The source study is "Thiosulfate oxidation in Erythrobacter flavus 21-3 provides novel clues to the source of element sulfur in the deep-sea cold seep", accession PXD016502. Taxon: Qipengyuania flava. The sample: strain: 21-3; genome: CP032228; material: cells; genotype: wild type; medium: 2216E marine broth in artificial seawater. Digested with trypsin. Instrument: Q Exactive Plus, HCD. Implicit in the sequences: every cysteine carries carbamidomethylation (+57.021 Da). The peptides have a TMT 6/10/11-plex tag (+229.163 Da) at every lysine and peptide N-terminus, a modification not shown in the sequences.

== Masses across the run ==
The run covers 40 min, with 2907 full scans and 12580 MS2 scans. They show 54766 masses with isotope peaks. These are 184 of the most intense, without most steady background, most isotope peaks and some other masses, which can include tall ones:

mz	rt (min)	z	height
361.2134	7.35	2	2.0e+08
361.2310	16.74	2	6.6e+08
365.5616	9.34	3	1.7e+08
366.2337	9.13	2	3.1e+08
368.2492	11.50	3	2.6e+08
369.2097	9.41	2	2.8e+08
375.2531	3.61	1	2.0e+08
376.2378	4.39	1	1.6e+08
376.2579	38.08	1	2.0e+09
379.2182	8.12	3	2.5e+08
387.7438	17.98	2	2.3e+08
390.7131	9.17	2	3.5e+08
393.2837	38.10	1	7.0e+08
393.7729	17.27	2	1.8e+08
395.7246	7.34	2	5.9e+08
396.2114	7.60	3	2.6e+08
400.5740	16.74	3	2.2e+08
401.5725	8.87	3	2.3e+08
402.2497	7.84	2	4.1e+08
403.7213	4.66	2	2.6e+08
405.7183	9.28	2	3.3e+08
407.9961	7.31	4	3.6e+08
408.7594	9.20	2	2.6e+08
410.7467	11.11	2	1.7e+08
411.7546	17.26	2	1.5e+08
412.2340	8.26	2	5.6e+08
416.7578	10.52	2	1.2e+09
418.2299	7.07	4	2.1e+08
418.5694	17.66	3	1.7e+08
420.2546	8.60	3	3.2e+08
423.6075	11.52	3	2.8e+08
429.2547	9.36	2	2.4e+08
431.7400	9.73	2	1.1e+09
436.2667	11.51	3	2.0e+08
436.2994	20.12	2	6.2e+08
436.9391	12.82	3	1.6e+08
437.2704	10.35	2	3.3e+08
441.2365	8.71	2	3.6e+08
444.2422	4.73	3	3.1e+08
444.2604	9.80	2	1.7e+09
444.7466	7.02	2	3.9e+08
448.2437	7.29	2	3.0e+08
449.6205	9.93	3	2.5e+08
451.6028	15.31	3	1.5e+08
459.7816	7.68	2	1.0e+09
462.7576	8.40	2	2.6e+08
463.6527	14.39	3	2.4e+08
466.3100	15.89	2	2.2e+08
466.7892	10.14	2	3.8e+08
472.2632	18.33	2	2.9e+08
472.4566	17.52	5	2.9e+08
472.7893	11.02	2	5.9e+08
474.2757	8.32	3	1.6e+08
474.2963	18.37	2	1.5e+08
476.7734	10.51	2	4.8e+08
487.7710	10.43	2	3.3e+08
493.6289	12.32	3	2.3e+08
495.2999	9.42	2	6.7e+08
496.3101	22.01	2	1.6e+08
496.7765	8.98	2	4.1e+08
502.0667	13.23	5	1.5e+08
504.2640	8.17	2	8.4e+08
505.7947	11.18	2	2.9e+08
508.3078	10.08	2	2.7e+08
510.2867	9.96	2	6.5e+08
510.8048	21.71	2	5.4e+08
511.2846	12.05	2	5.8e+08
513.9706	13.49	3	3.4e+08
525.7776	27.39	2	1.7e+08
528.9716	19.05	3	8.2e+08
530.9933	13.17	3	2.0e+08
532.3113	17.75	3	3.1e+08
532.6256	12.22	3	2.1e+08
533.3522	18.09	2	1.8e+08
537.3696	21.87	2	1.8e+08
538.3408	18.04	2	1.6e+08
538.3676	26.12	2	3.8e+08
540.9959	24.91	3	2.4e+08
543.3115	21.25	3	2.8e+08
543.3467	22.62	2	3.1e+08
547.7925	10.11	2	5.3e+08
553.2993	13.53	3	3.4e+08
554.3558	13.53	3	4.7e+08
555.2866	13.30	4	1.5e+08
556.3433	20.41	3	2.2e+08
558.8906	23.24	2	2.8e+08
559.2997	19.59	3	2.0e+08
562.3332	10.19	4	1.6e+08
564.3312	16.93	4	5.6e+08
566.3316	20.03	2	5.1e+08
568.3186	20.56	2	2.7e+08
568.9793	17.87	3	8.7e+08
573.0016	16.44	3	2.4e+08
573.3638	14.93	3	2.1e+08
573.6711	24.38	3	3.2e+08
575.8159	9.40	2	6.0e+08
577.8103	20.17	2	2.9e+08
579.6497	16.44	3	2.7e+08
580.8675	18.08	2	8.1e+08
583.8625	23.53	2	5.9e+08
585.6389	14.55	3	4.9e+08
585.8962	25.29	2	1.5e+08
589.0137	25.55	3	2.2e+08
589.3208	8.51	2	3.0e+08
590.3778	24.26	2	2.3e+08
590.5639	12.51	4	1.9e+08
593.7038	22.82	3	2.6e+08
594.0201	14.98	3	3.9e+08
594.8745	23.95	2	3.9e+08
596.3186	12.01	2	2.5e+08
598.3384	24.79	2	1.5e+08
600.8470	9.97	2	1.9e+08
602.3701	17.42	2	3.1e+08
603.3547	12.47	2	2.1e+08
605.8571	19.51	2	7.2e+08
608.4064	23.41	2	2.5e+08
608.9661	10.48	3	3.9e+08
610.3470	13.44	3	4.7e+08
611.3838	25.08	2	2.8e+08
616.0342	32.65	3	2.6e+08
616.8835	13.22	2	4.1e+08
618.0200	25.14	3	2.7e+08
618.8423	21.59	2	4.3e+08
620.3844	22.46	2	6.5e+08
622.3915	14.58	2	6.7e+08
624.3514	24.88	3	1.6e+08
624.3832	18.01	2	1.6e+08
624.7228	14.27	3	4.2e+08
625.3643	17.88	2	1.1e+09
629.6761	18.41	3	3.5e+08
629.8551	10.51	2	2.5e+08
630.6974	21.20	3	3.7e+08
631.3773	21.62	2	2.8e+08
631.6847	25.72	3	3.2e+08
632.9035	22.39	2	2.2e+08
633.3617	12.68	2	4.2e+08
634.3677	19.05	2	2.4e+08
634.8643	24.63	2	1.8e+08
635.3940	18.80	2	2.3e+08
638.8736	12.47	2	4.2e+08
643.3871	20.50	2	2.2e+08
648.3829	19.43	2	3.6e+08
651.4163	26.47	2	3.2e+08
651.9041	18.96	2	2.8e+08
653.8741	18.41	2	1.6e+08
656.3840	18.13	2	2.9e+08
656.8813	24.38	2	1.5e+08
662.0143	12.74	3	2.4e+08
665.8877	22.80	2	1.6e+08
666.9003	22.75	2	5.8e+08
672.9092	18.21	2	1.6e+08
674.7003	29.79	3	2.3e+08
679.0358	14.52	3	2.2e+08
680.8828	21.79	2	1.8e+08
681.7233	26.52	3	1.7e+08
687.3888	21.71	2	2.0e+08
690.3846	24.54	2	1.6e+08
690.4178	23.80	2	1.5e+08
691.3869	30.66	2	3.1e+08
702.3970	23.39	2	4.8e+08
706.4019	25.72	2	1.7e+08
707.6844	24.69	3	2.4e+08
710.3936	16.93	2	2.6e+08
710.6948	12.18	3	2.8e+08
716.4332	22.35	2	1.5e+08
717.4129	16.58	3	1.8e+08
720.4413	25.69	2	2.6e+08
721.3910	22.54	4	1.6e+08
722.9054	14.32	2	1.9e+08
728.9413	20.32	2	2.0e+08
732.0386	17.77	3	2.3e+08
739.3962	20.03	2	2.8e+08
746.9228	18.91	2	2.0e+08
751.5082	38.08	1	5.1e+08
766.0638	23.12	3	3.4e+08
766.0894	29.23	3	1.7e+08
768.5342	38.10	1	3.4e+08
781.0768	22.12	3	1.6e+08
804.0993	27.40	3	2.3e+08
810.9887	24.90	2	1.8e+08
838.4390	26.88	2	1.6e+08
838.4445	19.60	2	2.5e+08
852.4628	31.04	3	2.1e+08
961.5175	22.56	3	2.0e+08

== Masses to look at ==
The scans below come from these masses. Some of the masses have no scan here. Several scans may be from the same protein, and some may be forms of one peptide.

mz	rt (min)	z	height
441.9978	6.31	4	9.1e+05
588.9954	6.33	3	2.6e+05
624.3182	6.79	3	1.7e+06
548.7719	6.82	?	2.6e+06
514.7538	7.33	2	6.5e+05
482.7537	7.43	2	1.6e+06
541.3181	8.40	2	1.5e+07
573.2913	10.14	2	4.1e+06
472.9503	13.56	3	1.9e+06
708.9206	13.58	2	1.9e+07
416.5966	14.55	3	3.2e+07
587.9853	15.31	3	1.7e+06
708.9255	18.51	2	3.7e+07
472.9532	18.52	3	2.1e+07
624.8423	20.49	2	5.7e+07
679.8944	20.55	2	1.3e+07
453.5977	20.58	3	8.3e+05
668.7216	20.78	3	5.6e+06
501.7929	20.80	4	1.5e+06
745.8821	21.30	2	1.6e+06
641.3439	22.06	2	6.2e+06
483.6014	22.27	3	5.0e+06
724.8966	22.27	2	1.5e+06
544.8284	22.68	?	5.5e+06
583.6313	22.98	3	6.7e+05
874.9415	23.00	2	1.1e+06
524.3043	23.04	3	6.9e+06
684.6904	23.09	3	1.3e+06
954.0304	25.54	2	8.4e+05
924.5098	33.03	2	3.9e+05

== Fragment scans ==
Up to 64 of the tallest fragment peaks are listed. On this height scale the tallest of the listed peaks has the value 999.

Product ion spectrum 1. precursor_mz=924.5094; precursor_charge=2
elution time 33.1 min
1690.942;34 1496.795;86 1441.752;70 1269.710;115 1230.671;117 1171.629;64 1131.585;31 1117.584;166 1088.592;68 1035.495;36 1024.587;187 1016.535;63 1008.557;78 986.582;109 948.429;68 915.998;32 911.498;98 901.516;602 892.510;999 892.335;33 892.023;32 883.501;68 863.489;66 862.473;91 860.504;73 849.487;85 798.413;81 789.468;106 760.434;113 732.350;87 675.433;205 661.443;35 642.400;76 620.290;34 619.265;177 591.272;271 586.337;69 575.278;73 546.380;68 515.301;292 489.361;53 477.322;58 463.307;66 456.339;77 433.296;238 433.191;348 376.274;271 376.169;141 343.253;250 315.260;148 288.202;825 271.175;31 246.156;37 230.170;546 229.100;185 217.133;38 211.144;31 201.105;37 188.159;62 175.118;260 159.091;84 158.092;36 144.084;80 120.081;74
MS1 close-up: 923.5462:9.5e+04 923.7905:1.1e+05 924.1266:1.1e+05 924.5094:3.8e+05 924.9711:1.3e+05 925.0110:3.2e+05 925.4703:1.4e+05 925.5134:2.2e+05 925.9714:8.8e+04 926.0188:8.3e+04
Fragment matches:
175.118	y1 +R
288.202	y2 +L
760.434	y6
343.253	b1 +I
515.301	b3 +GD
586.337	b4 +A
1088.592	b8
158.092	y1-NH3
271.175	y2-NH3
1269.710	y11-CH4SO
798.413	b6-CH4SO
911.498	b7-CH4SO
1024.587	b8-CH4SO
315.260	a1
892.510	precursor-CH4SO^2
915.998	precursor-NH3^2
120.081	immonium F
230.170	intact tag
Proposed peptide: IGDAM[Oxidation]ELLPIFDLR (0.85)
Protein: Lipoprotein signal peptidase (lspA, A0A3T1CEQ4, Qipengyuania flava)
Apparently also in the isolation window: IIGEFAPVDWIK [z=2] - y1 376.274, b2 456.339, y2 489.361, b4 642.400, y3 675.433, b5 789.468, b6 860.504, y6 986.582

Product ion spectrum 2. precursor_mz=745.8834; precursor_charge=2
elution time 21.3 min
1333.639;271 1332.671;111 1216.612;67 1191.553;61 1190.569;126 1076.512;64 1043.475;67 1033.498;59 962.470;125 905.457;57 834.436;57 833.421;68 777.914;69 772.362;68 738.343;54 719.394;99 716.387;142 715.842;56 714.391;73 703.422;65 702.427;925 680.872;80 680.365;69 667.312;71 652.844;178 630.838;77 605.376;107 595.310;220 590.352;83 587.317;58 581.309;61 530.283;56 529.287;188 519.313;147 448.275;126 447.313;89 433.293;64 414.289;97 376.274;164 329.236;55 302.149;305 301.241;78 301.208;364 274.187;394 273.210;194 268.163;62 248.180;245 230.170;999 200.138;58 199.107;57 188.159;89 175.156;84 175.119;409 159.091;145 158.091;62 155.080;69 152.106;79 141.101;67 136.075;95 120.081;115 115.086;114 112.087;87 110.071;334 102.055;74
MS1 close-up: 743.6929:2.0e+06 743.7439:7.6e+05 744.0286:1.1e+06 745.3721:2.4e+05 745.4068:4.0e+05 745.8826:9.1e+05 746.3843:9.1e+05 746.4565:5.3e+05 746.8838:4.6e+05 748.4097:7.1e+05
Fragment matches:
302.149	y2 +PW
529.287	y4 +AR
772.362	y6 +NE
1043.475	y9 +AAE
1190.569	y10 +F
301.208	b1 +A
448.275	b2 +F
519.313	b3 +A
590.352	b4 +A
719.394	b5 +E
833.421	b6 +N
962.470	b7 +E
1033.498	b8 +A
595.310	b9^2 +R
273.210	a1
102.055	immonium E
112.087	immonium R-NH3
120.081	immonium F
159.091	immonium W
230.170	intact tag
Proposed peptide: AFAAENEARPW (0.99)
Protein: Amidohydrolase (D0Y83_06995, A0A5P6NFD8, Qipengyuania flava)

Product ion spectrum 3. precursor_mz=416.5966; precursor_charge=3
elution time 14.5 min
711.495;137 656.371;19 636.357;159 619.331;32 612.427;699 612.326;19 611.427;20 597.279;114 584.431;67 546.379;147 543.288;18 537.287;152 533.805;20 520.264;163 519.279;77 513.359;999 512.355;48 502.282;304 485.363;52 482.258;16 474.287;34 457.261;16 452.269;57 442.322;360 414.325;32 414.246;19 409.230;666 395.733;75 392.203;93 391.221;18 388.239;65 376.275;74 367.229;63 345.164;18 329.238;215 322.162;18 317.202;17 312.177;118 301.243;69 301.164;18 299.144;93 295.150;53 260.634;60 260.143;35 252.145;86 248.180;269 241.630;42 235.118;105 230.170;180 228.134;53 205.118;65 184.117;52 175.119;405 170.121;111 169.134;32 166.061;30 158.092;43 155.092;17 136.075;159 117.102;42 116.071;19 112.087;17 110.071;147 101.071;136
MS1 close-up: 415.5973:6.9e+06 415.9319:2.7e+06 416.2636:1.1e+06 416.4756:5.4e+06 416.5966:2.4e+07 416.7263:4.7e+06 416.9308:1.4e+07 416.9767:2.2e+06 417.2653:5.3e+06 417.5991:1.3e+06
Fragment matches:
175.119	y1 +R
312.177	y2 +H
409.230	y3 +P
205.118	y3^2
537.287	y4 +Q
636.357	y5 +V
329.238	b1 +V
442.322	b2 +I
513.359	b3 +A
612.427	b4 +V
711.495	b5 +V
158.092	y1-NH3
295.150	y2-NH3
391.221	y3-H2O
392.203	y3-NH3
519.279	y4-H2O
520.264	y4-NH3
260.634	y4-NH3^2
619.331	y5-NH3
301.243	a1
414.325	a2
485.363	a3
584.431	a4
228.134	int VQ
235.118	int PH
101.071	immonium Q
110.071	immonium H
112.087	immonium R-NH3
230.170	intact tag
Proposed peptide: VIAVVQPHR (0.99)
Protein: UDP-N-acetylmuramate--L-alanine ligase (murC_1, A0A3T1CH71, Qipengyuania flava)

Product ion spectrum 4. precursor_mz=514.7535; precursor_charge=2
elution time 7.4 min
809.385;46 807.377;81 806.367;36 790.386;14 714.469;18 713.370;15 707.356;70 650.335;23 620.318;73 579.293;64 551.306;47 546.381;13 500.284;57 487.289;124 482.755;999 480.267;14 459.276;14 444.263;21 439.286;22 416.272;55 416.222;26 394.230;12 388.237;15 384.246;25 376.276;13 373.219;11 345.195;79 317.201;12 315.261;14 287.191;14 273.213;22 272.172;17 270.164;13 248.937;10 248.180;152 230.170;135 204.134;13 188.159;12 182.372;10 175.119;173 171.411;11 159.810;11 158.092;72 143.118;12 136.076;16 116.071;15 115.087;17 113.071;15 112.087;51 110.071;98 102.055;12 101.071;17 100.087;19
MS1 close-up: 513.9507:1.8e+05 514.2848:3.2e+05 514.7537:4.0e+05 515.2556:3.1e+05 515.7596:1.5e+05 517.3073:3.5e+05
Fragment matches:
175.119	y1 +R
345.195	b1 +D
579.293	b3 +AY
650.335	b4 +A
707.356	b5 +G
158.092	y1-NH3
620.318	y6-CH4SO
317.201	a1
388.237	a2
551.306	a3
482.755	precursor-CH4SO^2
112.087	immonium R-NH3
136.076	immonium Y
230.170	intact tag
Proposed peptide: DAYAGM[Oxidation]R (0.75)
Protein: CinA family protein (D0Y83_11925, A0A5P6NCZ6, Qipengyuania flava), if the peptide is right

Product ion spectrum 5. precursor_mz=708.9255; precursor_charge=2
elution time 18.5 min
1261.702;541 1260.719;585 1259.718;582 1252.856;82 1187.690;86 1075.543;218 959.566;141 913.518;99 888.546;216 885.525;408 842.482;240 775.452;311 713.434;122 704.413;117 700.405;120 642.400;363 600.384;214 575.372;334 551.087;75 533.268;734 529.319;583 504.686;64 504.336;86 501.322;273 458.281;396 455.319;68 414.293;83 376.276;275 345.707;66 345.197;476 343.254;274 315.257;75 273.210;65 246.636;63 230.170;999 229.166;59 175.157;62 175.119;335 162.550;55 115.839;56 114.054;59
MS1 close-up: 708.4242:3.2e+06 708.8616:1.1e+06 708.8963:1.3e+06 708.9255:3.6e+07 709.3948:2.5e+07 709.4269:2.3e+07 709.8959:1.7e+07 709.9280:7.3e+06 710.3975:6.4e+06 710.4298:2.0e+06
Fragment matches:
376.276	y1 +K
504.336	y2 +Q
575.372	y3 +A
704.413	y4 +E
775.452	y5 +A
959.566	y7 +AL
345.197	b1 +D
458.281	b2 +L
529.319	b3 +A
642.400	b4 +L
713.434	b5 +A
842.482	b6 +E
913.518	b7 +A
501.322	a3
885.525	a7
230.170	intact tag
Proposed peptide: DLALAEAQK (0.99)
Protein: Amidohydrolase (D0Y83_06995, A0A5P6NFD8, Qipengyuania flava)

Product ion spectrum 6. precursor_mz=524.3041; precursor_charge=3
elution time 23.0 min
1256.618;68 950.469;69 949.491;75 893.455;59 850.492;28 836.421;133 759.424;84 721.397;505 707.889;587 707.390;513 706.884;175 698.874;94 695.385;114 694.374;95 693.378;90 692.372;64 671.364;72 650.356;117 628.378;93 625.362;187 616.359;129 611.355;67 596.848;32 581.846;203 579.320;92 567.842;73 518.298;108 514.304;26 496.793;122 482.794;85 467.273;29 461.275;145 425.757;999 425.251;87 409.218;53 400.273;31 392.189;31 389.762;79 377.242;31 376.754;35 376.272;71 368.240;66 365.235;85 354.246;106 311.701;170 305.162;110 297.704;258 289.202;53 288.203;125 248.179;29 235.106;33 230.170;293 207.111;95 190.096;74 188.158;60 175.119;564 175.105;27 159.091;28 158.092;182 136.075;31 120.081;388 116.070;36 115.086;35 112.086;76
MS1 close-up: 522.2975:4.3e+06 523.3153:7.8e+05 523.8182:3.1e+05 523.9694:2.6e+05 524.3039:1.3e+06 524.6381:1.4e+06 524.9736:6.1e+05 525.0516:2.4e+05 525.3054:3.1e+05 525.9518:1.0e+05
Fragment matches: none made
Proposed peptide: unassigned

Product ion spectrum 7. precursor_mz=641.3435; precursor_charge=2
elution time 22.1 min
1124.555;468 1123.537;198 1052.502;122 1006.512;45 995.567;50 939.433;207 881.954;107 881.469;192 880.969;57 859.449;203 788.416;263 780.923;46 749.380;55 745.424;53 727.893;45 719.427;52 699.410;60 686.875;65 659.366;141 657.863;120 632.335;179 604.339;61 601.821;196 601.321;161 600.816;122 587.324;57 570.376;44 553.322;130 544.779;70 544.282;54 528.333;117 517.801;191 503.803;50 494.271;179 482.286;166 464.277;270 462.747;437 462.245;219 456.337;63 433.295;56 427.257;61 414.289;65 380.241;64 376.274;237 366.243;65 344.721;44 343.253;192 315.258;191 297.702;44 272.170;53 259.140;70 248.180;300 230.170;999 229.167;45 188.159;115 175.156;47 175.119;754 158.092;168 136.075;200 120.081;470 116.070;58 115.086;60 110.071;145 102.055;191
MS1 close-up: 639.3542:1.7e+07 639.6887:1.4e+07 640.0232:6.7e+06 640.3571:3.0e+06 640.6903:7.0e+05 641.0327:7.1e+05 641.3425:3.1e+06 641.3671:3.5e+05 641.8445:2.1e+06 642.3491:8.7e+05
Fragment matches:
175.119	y1 +R
494.271	y4 +AFT
939.433	y8
343.253	b1 +I
414.289	b2 +A
528.333	b3 +N
659.366	b4 +M
788.416	b5 +E
859.449	b6 +A
1006.512	b7 +F
158.092	y1-NH3
259.140	y2-NH3
315.258	a1
632.335	precursor-H2O^2
102.055	immonium E
120.081	immonium F
230.170	intact tag
Proposed peptide: IANMEAFTR (0.99)
Protein: CinA family protein (D0Y83_11925, A0A5P6NCZ6, Qipengyuania flava)

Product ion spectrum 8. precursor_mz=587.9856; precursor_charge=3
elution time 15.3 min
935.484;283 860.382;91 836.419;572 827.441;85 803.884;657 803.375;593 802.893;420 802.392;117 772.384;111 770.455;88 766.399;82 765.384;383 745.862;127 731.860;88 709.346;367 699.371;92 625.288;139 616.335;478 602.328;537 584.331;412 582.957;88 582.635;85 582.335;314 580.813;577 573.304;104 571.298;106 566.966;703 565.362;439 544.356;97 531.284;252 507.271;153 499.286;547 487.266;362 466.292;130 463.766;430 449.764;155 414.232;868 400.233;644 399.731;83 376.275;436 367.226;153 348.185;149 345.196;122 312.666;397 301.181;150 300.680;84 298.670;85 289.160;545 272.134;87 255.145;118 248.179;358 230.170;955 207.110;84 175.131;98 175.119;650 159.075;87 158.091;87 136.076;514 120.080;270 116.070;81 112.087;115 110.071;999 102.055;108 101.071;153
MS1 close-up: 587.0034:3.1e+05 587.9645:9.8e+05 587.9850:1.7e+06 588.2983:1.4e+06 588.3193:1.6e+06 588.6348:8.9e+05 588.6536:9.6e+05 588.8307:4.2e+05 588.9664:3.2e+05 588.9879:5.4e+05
Fragment matches:
175.119	y1 +R
289.160	y2 +N
531.284	y4 +LE
602.328	y5 +A
765.384	y6 +Y
836.419	y7 +A
935.484	y8 +V
301.181	b3^2 +RTN
827.441	b5 +PE
414.232	b5^2
463.766	b6^2 +V
499.286	b7^2 +A
580.813	b8^2 +Y
616.335	b9^2 +A
158.091	y1-NH3
272.134	y2-NH3
584.331	b3-NH3
102.055	immonium E
112.087	immonium R-NH3
136.076	immonium Y
230.170	intact tag
Proposed peptide: RTNPEVAYALENR (0.99)
Protein: UDP-N-acetylmuramate--L-alanine ligase (murC_1, A0A3T1CH71, Qipengyuania flava)

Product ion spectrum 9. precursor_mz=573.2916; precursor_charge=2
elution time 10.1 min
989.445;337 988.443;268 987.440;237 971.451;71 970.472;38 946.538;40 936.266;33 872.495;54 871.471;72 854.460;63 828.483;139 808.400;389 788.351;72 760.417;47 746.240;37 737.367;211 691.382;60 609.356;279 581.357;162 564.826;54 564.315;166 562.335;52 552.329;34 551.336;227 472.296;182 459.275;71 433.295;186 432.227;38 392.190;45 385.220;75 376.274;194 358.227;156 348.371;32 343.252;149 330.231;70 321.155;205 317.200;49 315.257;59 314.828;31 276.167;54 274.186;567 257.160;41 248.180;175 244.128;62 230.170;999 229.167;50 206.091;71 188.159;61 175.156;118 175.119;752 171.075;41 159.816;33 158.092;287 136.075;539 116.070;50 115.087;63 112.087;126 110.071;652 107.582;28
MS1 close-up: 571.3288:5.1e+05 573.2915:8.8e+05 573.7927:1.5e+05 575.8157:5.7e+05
Fragment matches:
175.119	y1 +R
788.351	y6
358.227	b1 +Q
459.275	b2 +T
737.367	b4 +DY
808.400	b5 +A
971.451	b6 +Y
158.092	y1-NH3
321.155	y2-NH3
392.190	y3-NH3
330.231	a1
112.087	immonium R-NH3
136.075	immonium Y
230.170	intact tag
Proposed peptide: QTDYAYR (0.95)
Protein: TldD/PmbA family protein (D0Y83_01965, A0A5P6N825, Qipengyuania flava)

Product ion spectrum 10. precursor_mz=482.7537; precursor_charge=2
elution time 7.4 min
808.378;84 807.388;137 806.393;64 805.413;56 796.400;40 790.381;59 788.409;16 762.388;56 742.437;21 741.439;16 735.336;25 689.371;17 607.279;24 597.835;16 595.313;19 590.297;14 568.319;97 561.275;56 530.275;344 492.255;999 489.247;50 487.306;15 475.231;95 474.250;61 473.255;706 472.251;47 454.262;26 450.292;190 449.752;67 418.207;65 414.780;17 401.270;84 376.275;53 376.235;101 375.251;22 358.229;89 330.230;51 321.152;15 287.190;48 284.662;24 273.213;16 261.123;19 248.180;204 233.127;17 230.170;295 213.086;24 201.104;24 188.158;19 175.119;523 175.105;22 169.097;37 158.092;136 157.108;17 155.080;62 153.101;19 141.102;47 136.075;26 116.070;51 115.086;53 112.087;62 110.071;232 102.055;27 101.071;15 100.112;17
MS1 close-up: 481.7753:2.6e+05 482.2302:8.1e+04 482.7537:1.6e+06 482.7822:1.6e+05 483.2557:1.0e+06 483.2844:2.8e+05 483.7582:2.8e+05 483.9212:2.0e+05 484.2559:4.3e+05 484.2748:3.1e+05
Fragment matches: none made
Proposed peptide: no reliable match

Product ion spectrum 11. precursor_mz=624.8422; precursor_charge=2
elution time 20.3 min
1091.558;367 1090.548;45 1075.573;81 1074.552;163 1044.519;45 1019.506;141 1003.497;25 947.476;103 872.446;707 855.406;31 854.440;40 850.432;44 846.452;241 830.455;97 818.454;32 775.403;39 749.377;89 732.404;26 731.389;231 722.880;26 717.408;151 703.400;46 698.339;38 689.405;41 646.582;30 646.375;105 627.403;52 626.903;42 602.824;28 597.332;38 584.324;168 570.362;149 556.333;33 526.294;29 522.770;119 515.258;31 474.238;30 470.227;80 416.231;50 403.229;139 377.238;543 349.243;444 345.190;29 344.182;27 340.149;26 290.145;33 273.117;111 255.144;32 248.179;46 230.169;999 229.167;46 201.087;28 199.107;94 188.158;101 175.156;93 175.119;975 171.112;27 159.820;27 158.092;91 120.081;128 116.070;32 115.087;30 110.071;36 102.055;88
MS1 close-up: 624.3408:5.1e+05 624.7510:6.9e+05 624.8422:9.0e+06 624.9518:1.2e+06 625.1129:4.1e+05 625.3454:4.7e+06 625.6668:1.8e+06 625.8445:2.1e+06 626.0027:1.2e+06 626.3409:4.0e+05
Fragment matches:
175.119	y1 +R
290.145	y2 +D
403.229	y3 +L
872.446	y8
377.238	b1 +F
646.375	b4 +PTA
717.408	b5 +A
846.452	b6 +E
158.092	y1-NH3
273.117	y2-NH3
854.440	y8-H2O
349.243	a1
818.454	a6
171.112	int PT-CO
199.107	int PT
201.087	int AE
470.227	int PTAAE
102.055	immonium E
120.081	immonium F
230.169	intact tag
Proposed peptide: FPTAAELDR (0.99)
Protein: Amidohydrolase (D0Y83_06995, A0A5P6NFD8, Qipengyuania flava)
Apparently also in the isolation window: DAPAFVPPTSGTSLER [z=3] - b2 416.231, b4 584.324, b5 731.389, y7 749.377, b6 830.455, y9 947.476

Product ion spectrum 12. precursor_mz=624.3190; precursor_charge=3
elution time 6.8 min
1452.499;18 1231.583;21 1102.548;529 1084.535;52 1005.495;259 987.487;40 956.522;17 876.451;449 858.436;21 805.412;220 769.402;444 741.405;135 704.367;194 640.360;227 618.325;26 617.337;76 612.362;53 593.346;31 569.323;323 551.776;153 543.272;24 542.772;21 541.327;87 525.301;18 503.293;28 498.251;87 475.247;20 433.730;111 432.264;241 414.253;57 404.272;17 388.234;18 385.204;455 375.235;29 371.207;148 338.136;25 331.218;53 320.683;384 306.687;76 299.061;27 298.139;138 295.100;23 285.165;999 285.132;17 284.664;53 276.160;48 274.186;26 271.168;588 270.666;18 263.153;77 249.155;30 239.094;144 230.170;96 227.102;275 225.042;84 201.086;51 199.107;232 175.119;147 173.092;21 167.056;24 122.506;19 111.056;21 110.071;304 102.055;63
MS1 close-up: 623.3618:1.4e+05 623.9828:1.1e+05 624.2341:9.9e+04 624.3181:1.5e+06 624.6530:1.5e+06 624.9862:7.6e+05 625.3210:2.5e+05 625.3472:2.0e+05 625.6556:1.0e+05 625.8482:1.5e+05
Fragment matches:
175.119	y1 +R
274.186	y2 +V
375.235	y3 +T
503.293	y4 +Q
617.337	y5 +N
704.367	y6 +S
805.412	y7 +T
876.451	y8 +A
1005.495	y9 +E
1102.548	y10 +P
551.776	y10^2
1231.583	y11 +E
331.218	b1 +T
432.264	b2 +T
569.323	b3 +H
285.165	b3^2
640.360	b4 +A
320.683	b4^2
769.402	b5 +E
385.204	b5^2
433.730	b6^2 +P
498.251	b7^2 +E
858.436	y8-H2O
987.487	y9-H2O
1084.535	y10-H2O
542.772	y10-H2O^2
414.253	b2-H2O
276.160	b3-H2O^2
404.272	a2
541.327	a3
612.362	a4
741.405	a5
173.092	int AT
199.107	int EP-CO
201.086	int AE
227.102	int EP
298.139	int AEP
102.055	immonium E
110.071	immonium H
230.170	intact tag
543.272	y10-H2O^2 13C
Proposed peptide: TTHAEPEATSNQTVR (0.99)
Protein: SufD family Fe-S cluster assembly protein (D0Y83_03200, A0A5P6N8S3, Qipengyuania flava)

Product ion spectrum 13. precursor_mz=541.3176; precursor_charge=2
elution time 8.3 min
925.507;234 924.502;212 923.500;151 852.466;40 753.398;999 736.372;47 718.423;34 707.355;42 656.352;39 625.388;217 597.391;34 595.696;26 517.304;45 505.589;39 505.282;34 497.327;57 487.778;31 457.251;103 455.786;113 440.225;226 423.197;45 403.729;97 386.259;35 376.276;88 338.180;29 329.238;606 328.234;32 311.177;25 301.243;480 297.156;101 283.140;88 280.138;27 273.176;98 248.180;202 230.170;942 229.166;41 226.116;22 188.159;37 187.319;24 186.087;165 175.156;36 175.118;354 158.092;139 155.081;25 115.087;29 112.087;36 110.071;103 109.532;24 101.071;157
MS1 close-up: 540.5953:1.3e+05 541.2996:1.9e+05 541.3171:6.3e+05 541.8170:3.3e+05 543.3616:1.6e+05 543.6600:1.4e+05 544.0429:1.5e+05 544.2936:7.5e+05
Fragment matches:
175.118	y1 +R
457.251	y4 +PGQ
656.352	y6 +AQ
753.398	y7 +P
329.238	b1 +V
497.327	b3 +PA
625.388	b4 +Q
158.092	y1-NH3
440.225	y4-NH3
736.372	y7-NH3
301.243	a1
597.391	a4
155.081	int PG
186.087	int GQ
226.116	int QP
283.140	int QPG
297.156	int PAQ
101.071	immonium Q
112.087	immonium R-NH3
230.170	intact tag
Proposed peptide: VPAQPGQR (0.98)
Protein: Penicillin-binding protein (pbpC, A0A3T1CLG7, Qipengyuania flava)

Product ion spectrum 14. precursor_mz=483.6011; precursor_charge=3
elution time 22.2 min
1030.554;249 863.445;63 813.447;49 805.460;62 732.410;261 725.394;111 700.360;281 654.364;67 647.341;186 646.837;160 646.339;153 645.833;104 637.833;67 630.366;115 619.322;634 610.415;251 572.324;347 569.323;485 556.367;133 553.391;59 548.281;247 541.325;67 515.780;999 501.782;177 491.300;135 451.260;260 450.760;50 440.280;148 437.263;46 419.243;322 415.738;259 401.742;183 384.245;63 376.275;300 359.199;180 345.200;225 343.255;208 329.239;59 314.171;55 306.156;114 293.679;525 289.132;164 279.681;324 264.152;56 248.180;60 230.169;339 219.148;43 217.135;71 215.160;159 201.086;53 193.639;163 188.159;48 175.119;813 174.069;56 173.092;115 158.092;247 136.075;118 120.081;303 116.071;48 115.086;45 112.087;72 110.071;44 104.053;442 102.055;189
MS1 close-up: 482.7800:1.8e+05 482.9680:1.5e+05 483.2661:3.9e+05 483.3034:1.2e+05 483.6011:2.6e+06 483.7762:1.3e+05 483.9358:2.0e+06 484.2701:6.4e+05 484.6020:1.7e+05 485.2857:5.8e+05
Fragment matches:
175.119	y1 +R
306.156	y2 +M
419.243	y3 +L
548.281	y4 +E
619.322	y5 +A
732.410	y6 +L
863.445	y7 +M
193.639	b1^2 +R
293.679	b3^2 +AE
359.199	b4^2 +M
415.738	b5^2 +L
451.260	b6^2 +A
1030.554	b7 +E
515.780	b7^2
572.324	b8^2 +L
158.092	y1-NH3
289.132	y2-NH3
440.280	b2-NH3
569.323	b3-NH3
700.360	b4-NH3
813.447	b5-NH3
173.092	int AE-CO
201.086	int AE
314.171	int LAE
102.055	immonium E
104.053	immonium M
112.087	immonium R-NH3
230.169	intact tag
Proposed peptide: RAEMLAELMR (0.99)
Protein: UDP-N-acetylmuramate--L-alanine ligase (murC_1, A0A3T1CH71, Qipengyuania flava)

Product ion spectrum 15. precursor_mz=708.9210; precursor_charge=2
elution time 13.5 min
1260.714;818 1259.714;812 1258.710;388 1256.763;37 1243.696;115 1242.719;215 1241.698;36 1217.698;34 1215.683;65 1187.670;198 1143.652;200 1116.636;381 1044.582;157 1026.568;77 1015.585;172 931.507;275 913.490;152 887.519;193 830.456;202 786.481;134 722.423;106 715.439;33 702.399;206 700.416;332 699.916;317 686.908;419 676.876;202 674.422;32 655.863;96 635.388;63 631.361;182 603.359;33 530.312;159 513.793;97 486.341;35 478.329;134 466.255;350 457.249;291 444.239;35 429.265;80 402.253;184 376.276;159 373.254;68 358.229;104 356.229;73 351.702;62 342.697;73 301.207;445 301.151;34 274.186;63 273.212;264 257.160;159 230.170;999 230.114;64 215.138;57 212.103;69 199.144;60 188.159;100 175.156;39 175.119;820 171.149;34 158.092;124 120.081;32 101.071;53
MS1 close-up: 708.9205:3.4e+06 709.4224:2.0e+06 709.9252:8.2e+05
Fragment matches:
175.119	y1 +R
274.186	y2 +V
373.254	y3 +V
486.341	y4 +I
715.439	y6 +QT
358.229	y6^2
786.481	y7 +A
887.519	y8 +T
1015.585	y9 +Q
1116.636	y10 +T
301.207	b1 +A
402.253	b2 +T
530.312	b3 +Q
631.361	b4 +T
702.399	b5 +A
830.456	b6 +Q
931.507	b7 +T
1044.582	b8 +I
1143.652	b9 +V
1242.719	b10 +V
158.092	y1-NH3
257.160	y2-NH3
356.229	y3-NH3
913.490	b7-H2O
1026.568	b8-H2O
273.212	a1
699.916	precursor-H2O^2
700.416	precursor-NH3^2
171.149	int VV-CO
199.144	int VV
212.103	int TQ-H2O
215.138	int TI
230.114	int TQ
301.151	int QTA
101.071	immonium Q
230.170	intact tag
Proposed peptide: ATQTAQTIVVR (0.99)
Protein: Penicillin-binding protein (pbpC, A0A3T1CLG7, Qipengyuania flava)

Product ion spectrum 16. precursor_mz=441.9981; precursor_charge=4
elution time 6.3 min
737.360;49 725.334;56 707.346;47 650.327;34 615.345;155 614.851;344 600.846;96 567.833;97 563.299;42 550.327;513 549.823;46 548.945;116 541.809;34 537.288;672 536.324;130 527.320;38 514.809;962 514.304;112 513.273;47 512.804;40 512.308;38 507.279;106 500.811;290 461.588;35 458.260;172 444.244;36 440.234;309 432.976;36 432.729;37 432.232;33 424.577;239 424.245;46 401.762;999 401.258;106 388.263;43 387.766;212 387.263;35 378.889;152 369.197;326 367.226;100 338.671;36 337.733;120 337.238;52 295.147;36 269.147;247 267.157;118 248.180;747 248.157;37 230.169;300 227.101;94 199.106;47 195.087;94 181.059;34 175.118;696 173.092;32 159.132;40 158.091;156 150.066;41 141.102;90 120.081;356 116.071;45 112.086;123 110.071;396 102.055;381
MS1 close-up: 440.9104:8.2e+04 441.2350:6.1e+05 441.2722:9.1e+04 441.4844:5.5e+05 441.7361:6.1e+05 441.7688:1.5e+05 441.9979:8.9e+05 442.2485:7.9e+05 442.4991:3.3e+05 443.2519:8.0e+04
Fragment matches:
175.118	y1 +R
369.197	y3 +GH
440.234	y4 +A
537.288	y5 +P
269.147	y5^2
737.360	y7 +AE
337.733	b2^2 +KS
401.762	b3^2 +Q
514.809	b5^2 +PE
550.327	b6^2 +A
614.851	b7^2 +E
158.091	y1-NH3
295.147	y2-NH3
541.809	b6-NH3^2
195.087	int GH
199.106	int PE-CO
227.101	int PE
102.055	immonium E
110.071	immonium H
112.086	immonium R-NH3
230.169	intact tag
Proposed peptide: KSQPEAEPAGHR (0.99)
Protein: Penicillin-binding protein (D0Y83_07925, A0A5P6NB59, Qipengyuania flava)

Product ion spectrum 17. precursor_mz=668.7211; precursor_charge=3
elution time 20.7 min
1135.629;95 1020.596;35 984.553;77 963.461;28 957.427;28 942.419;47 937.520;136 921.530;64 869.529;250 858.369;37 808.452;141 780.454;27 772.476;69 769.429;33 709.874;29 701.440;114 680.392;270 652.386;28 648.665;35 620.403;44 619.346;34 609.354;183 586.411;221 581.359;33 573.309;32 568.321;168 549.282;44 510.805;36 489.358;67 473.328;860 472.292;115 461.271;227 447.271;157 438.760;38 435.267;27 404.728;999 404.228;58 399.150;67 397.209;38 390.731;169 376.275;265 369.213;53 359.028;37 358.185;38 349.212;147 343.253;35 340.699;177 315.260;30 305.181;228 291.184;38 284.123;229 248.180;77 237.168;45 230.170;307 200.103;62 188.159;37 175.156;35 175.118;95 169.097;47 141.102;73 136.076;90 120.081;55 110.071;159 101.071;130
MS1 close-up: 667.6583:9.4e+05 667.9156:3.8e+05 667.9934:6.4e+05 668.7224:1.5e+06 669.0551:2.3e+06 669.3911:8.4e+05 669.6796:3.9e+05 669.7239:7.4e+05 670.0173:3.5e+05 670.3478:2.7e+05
Fragment matches:
376.275	y1 +K
473.328	y2 +P
237.168	y2^2
586.411	y3 +L
701.440	y4 +D
772.476	y5 +A
869.529	y6 +P
435.267	y6^2
984.553	y7 +D
343.253	b1 +I
472.292	b2 +E
609.354	b3 +H
305.181	b3^2
680.392	b4 +A
340.699	b4^2
808.452	b5 +Q
404.728	b5^2
921.530	b6 +I
461.271	b6^2
1020.596	b7 +V
510.805	b7^2
1135.629	b8 +D
568.321	b8^2
709.874	b11^2 +PAD
315.260	a1
581.359	a3
780.454	a5
141.102	int PA-CO
169.097	int PA
200.103	int AQ
284.123	int DPA
397.209	int PADL
399.150	int DPAD
101.071	immonium Q
110.071	immonium H
230.170	intact tag
Proposed peptide: IEHAQIVDPADLPK (0.99)
Protein: Amidohydrolase (D0Y83_06995, A0A5P6NFD8, Qipengyuania flava)

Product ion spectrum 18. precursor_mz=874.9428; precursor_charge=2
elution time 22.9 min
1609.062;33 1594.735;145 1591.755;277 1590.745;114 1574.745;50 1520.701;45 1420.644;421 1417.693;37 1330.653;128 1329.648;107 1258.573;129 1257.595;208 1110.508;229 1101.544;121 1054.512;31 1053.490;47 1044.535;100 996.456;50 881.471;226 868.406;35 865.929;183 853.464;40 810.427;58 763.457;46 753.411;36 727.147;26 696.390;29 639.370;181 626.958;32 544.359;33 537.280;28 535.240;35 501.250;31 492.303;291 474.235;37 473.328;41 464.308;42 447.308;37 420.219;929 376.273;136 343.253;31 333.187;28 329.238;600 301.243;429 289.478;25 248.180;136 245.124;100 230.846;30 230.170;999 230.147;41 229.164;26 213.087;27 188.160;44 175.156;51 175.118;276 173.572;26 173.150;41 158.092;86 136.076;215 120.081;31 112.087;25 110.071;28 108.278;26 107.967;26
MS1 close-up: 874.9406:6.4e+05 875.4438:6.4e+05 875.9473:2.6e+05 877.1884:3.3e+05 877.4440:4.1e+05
Fragment matches:
175.118	y1 +R
333.187	y3 +AS
420.219	y4 +S
535.240	y5 +D
868.406	y8 +YGI
996.456	y10 +GA
1053.490	y11 +G
1110.508	y12 +G
1257.595	y13 +F
1420.644	y14 +Y
329.238	b1 +V
492.303	b2 +Y
639.370	b3 +F
696.390	b4 +G
753.411	b5 +G
810.427	b6 +G
881.471	b7 +A
1044.535	b8 +Y
1101.544	b9 +G
1329.648	b11 +ID
1574.745	b14 +SAS
158.092	y1-NH3
245.124	y2-NH3
301.243	a1
464.308	a2
865.929	precursor-H2O^2
112.087	immonium R-NH3
120.081	immonium F
136.076	immonium Y
230.170	intact tag
1330.653	b11 13C
Proposed peptide: VYFGGGAYGIDSASR (0.99)
Protein: Penicillin-binding protein (pbpC, A0A3T1CLG7, Qipengyuania flava)

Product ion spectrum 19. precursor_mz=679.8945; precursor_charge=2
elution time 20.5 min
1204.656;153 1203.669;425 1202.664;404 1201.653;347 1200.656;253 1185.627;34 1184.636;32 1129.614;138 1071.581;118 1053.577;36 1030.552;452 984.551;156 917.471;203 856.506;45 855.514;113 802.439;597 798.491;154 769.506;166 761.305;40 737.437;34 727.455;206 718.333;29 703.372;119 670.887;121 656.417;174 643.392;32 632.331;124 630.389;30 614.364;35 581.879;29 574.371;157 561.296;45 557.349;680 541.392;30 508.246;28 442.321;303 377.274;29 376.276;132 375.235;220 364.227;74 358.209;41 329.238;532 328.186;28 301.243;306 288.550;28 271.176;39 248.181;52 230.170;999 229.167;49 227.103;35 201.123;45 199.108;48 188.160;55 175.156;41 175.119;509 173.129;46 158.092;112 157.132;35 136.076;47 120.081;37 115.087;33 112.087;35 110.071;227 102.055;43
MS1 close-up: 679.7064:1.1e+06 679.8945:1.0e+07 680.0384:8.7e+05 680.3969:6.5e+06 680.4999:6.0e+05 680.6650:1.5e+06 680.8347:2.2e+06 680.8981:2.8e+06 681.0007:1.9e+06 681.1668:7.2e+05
Fragment matches:
175.119	y1 +R
375.235	y3 +SL
561.296	y5 +GE
632.331	y6 +A
703.372	y7 +A
802.439	y8 +V
917.471	y9 +D
1030.552	y10 +I
329.238	b1 +V
442.321	b2 +I
557.349	b3 +D
656.417	b4 +V
727.455	b5 +A
798.491	b6 +A
855.514	b7 +G
984.551	b8 +E
1071.581	b9 +S
158.092	y1-NH3
271.176	y2-NH3
358.209	y3-NH3
1053.577	b9-H2O
301.243	a1
670.887	precursor-H2O^2
173.129	int SL-CO
201.123	int SL
328.186	int IDV
102.055	immonium E
112.087	immonium R-NH3
230.170	intact tag
Proposed peptide: VIDVAAGESLR (0.99)
Protein: SufD family Fe-S cluster assembly protein (D0Y83_03200, A0A5P6N8S3, Qipengyuania flava)

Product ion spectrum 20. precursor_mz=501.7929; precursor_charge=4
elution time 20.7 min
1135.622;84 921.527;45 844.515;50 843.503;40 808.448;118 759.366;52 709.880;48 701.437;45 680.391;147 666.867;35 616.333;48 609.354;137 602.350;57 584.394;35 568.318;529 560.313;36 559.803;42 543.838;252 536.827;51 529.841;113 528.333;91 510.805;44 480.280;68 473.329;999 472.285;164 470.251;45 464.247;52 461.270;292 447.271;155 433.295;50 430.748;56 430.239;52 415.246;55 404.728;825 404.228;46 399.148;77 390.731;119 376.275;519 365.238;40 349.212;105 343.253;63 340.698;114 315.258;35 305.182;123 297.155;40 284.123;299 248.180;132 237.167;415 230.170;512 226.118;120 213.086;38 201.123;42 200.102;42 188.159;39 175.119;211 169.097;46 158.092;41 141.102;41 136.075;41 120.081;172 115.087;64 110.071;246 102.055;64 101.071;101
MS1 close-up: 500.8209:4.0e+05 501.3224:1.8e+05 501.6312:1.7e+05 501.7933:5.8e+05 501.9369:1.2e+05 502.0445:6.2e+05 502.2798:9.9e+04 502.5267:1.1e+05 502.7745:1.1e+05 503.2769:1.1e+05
The same neutral mass as scan 17, at another charge and at about the same time. Recurring here: scan 17's b7^2, b8, b8^2, b11^2, y1, y2, y2^2 and y4.
Fragment matches:
376.275	y1 +K
473.329	y2 +P
237.167	y2^2
701.437	y4 +DL
343.253	b1 +I
609.354	b3 +EH
305.182	b3^2
680.391	b4 +A
340.698	b4^2
808.448	b5 +Q
404.728	b5^2
921.527	b6 +I
461.270	b6^2
510.805	b7^2 +V
1135.622	b8 +D
568.318	b8^2
709.880	b11^2 +PAD
559.803	b8-NH3^2
315.258	a1
141.102	int PA-CO
169.097	int PA
200.102	int AQ
213.086	int DP
284.123	int DPA
399.148	int DPAD
101.071	immonium Q
102.055	immonium E
110.071	immonium H
230.170	intact tag
Proposed peptide: IEHAQIVDPADLPK (0.99)
Protein: Amidohydrolase (D0Y83_06995, A0A5P6NFD8, Qipengyuania flava)

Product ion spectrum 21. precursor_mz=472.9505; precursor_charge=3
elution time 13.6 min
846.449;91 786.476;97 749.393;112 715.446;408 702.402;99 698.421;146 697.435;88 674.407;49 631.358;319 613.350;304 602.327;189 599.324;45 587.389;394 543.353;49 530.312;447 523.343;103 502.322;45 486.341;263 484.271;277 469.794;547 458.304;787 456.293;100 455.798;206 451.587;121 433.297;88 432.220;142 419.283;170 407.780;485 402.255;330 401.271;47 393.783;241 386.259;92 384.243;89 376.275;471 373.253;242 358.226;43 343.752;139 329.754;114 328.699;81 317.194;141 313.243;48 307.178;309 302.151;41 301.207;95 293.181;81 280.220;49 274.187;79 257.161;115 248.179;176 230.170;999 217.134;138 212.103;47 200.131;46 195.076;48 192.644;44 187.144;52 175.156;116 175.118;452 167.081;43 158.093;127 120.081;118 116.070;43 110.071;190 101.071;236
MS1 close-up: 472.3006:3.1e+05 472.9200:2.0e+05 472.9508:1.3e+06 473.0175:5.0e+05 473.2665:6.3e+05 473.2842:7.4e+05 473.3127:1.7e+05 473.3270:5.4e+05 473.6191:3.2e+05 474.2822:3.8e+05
The same neutral mass as scan 15, in a different charge state and at about the same time. The peaks in common include scan 15's b5, y1, y2, y3, y4, y6, y6^2 and y7.
Fragment matches:
175.118	y1 +R
274.187	y2 +V
373.253	y3 +V
486.341	y4 +I
587.389	y5 +T
715.446	y6 +Q
358.226	y6^2
786.476	y7 +A
301.207	b1 +A
402.255	b2 +T
530.312	b3 +Q
631.358	b4 +T
702.402	b5 +A
158.093	y1-NH3
257.161	y2-NH3
697.435	y6-H2O
698.421	y6-NH3
384.243	b2-H2O
613.350	b4-H2O
502.322	a3
674.407	a5
101.071	immonium Q
230.170	intact tag
Proposed peptide: ATQTAQTIVVR (0.99)
Protein: Penicillin-binding protein (pbpC, A0A3T1CLG7, Qipengyuania flava)

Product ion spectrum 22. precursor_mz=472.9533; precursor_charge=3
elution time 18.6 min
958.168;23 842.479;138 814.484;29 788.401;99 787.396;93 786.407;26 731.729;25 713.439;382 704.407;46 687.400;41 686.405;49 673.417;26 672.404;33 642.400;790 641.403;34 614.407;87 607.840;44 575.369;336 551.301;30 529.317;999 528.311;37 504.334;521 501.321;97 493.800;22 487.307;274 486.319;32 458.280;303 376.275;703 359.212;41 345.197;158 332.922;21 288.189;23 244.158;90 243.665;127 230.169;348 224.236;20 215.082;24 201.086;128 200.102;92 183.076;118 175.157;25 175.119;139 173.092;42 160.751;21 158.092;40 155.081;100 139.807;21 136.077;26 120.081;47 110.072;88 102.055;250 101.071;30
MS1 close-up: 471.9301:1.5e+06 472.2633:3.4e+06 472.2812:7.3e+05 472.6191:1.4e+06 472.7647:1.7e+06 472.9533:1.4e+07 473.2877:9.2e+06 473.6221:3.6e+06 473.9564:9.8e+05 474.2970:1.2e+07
Same neutral mass as scan 5, in a different charge state and at about the same time. The peaks in common include scan 5's b3, b4, b5, b6, y1, y2, y3 and y4.
Fragment matches:
376.275	y1 +K
504.334	y2 +Q
575.369	y3 +A
288.189	y3^2
704.407	y4 +E
345.197	b1 +D
458.280	b2 +L
529.317	b3 +A
642.400	b4 +L
713.439	b5 +A
842.479	b6 +E
486.319	y2-H2O
487.307	y2-NH3
244.158	y2-NH3^2
686.405	y4-H2O
501.321	a3
614.407	a4
814.484	a6
173.092	int AE-CO
183.076	int AE-H2O
200.102	int AQ
201.086	int AE
101.071	immonium Q
102.055	immonium E
230.169	intact tag
Proposed peptide: DLALAEAQK (0.99)
Protein: Amidohydrolase (D0Y83_06995, A0A5P6NFD8, Qipengyuania flava)

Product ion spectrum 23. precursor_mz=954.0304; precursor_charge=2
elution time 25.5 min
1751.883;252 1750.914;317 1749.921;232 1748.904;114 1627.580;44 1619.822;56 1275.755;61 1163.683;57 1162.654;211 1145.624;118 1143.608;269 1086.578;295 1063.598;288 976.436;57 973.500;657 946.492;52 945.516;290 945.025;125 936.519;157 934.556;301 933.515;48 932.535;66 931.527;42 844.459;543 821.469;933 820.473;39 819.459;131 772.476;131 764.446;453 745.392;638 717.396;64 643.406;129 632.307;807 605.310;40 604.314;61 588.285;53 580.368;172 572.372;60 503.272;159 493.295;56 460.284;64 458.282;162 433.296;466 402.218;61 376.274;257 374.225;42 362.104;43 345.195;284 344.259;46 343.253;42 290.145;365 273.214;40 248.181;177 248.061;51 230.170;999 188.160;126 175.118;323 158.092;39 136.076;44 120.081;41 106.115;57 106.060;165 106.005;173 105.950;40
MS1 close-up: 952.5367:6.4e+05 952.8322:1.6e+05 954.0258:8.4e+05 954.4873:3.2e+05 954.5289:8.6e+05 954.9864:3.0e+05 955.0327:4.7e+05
Fragment matches:
376.274	y1 +K
433.296	y2 +G
580.368	y3 +F
764.446	y5 +PS
821.469	y6 +G
934.556	y7 +L
1063.598	y8 +E
1162.654	y9 +V
1275.755	y10 +I
345.195	b1 +D
402.218	b2 +G
503.272	b3 +T
632.307	b4 +E
745.392	b5 +I
844.459	b6 +V
973.500	b7 +E
1086.578	b8 +L
1143.608	b9 +G
1145.624	y9-NH3
374.225	a2
604.314	a4
717.396	a5
945.025	precursor-H2O^2
945.516	precursor-NH3^2
120.081	immonium F
230.170	intact tag
Proposed peptide: DGTEIVELGPSFGK (0.99)
Protein: Penicillin-binding protein (pbpC, A0A3T1CLG7, Qipengyuania flava)

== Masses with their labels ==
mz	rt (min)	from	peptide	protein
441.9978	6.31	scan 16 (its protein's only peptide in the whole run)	KSQPEAEPAGHR	Penicillin-binding protein (A0A5P6NB59) (rests on one peptide)
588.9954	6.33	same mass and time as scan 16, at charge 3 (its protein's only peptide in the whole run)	KSQPEAEPAGHR	Penicillin-binding protein (A0A5P6NB59) (rests on one peptide)
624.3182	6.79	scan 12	TTHAEPEATSNQTVR	SufD family Fe-S cluster assembly protein (A0A5P6N8S3)
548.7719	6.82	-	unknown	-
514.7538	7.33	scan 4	DAYAGM[Oxidation]R (uncertain)	CinA family protein (A0A5P6NCZ6), if the peptide is right
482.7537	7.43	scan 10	unknown	-
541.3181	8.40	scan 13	VPAQPGQR	pbpC
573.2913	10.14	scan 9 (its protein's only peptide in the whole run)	QTDYAYR	TldD/PmbA family protein (A0A5P6N825) (rests on one peptide)
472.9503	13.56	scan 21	ATQTAQTIVVR	pbpC
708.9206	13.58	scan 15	ATQTAQTIVVR	pbpC
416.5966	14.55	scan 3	VIAVVQPHR	UDP-N-acetylmuramate--L-alanine ligase (A0A3T1CH71)
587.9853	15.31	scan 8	RTNPEVAYALENR	UDP-N-acetylmuramate--L-alanine ligase (A0A3T1CH71)
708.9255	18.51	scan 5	DLALAEAQK	Amidohydrolase (A0A5P6NFD8)
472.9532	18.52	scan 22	DLALAEAQK	Amidohydrolase (A0A5P6NFD8)
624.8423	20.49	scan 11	FPTAAELDR	Amidohydrolase (A0A5P6NFD8)
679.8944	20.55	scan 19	VIDVAAGESLR	SufD family Fe-S cluster assembly protein (A0A5P6N8S3)
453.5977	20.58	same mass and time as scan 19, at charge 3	VIDVAAGESLR	SufD family Fe-S cluster assembly protein (A0A5P6N8S3)
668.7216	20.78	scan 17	IEHAQIVDPADLPK	Amidohydrolase (A0A5P6NFD8)
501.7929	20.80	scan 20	IEHAQIVDPADLPK	Amidohydrolase (A0A5P6NFD8)
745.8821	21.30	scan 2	AFAAENEARPW	Amidohydrolase (A0A5P6NFD8)
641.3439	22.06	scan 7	IANMEAFTR	CinA family protein (A0A5P6NCZ6)
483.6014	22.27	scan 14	RAEMLAELMR	UDP-N-acetylmuramate--L-alanine ligase (A0A3T1CH71)
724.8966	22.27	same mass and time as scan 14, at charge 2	RAEMLAELMR	UDP-N-acetylmuramate--L-alanine ligase (A0A3T1CH71)
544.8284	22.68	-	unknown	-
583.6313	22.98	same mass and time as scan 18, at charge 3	VYFGGGAYGIDSASR	pbpC
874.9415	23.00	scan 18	VYFGGGAYGIDSASR	pbpC
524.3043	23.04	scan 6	unknown	-
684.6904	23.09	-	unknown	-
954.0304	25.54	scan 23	DGTEIVELGPSFGK	pbpC
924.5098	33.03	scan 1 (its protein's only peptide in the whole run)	IGDAM[Oxidation]ELLPIFDLR	lspA (rests on one peptide)

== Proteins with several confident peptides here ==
- Scans 2, 5, 11, 17, 20 and 22: 4 peptides of Amidohydrolase (D0Y83_06995, A0A5P6NFD8, Qipengyuania flava). These scans cover residues 114-124, 140-148, 223-231 and 381-394 of its 549 residues.
- Scans 3, 8 and 14: 3 peptides of UDP-N-acetylmuramate--L-alanine ligase (murC_1, A0A3T1CH71, Qipengyuania flava). These scans cover residues 79-91, 97-106 and 364-372 of its 474 residues.
- Scans 12 and 19: 2 peptides of SufD family Fe-S cluster assembly protein (D0Y83_03200, A0A5P6N8S3, Qipengyuania flava). These scans cover residues 33-43 and 118-132 of its 252 residues.
- Scans 13, 15, 18, 21 and 23: 4 peptides of Penicillin-binding protein (pbpC, A0A3T1CLG7, Qipengyuania flava). These scans cover residues 70-80, 83-96, 197-211 and 675-682 of its 727 residues.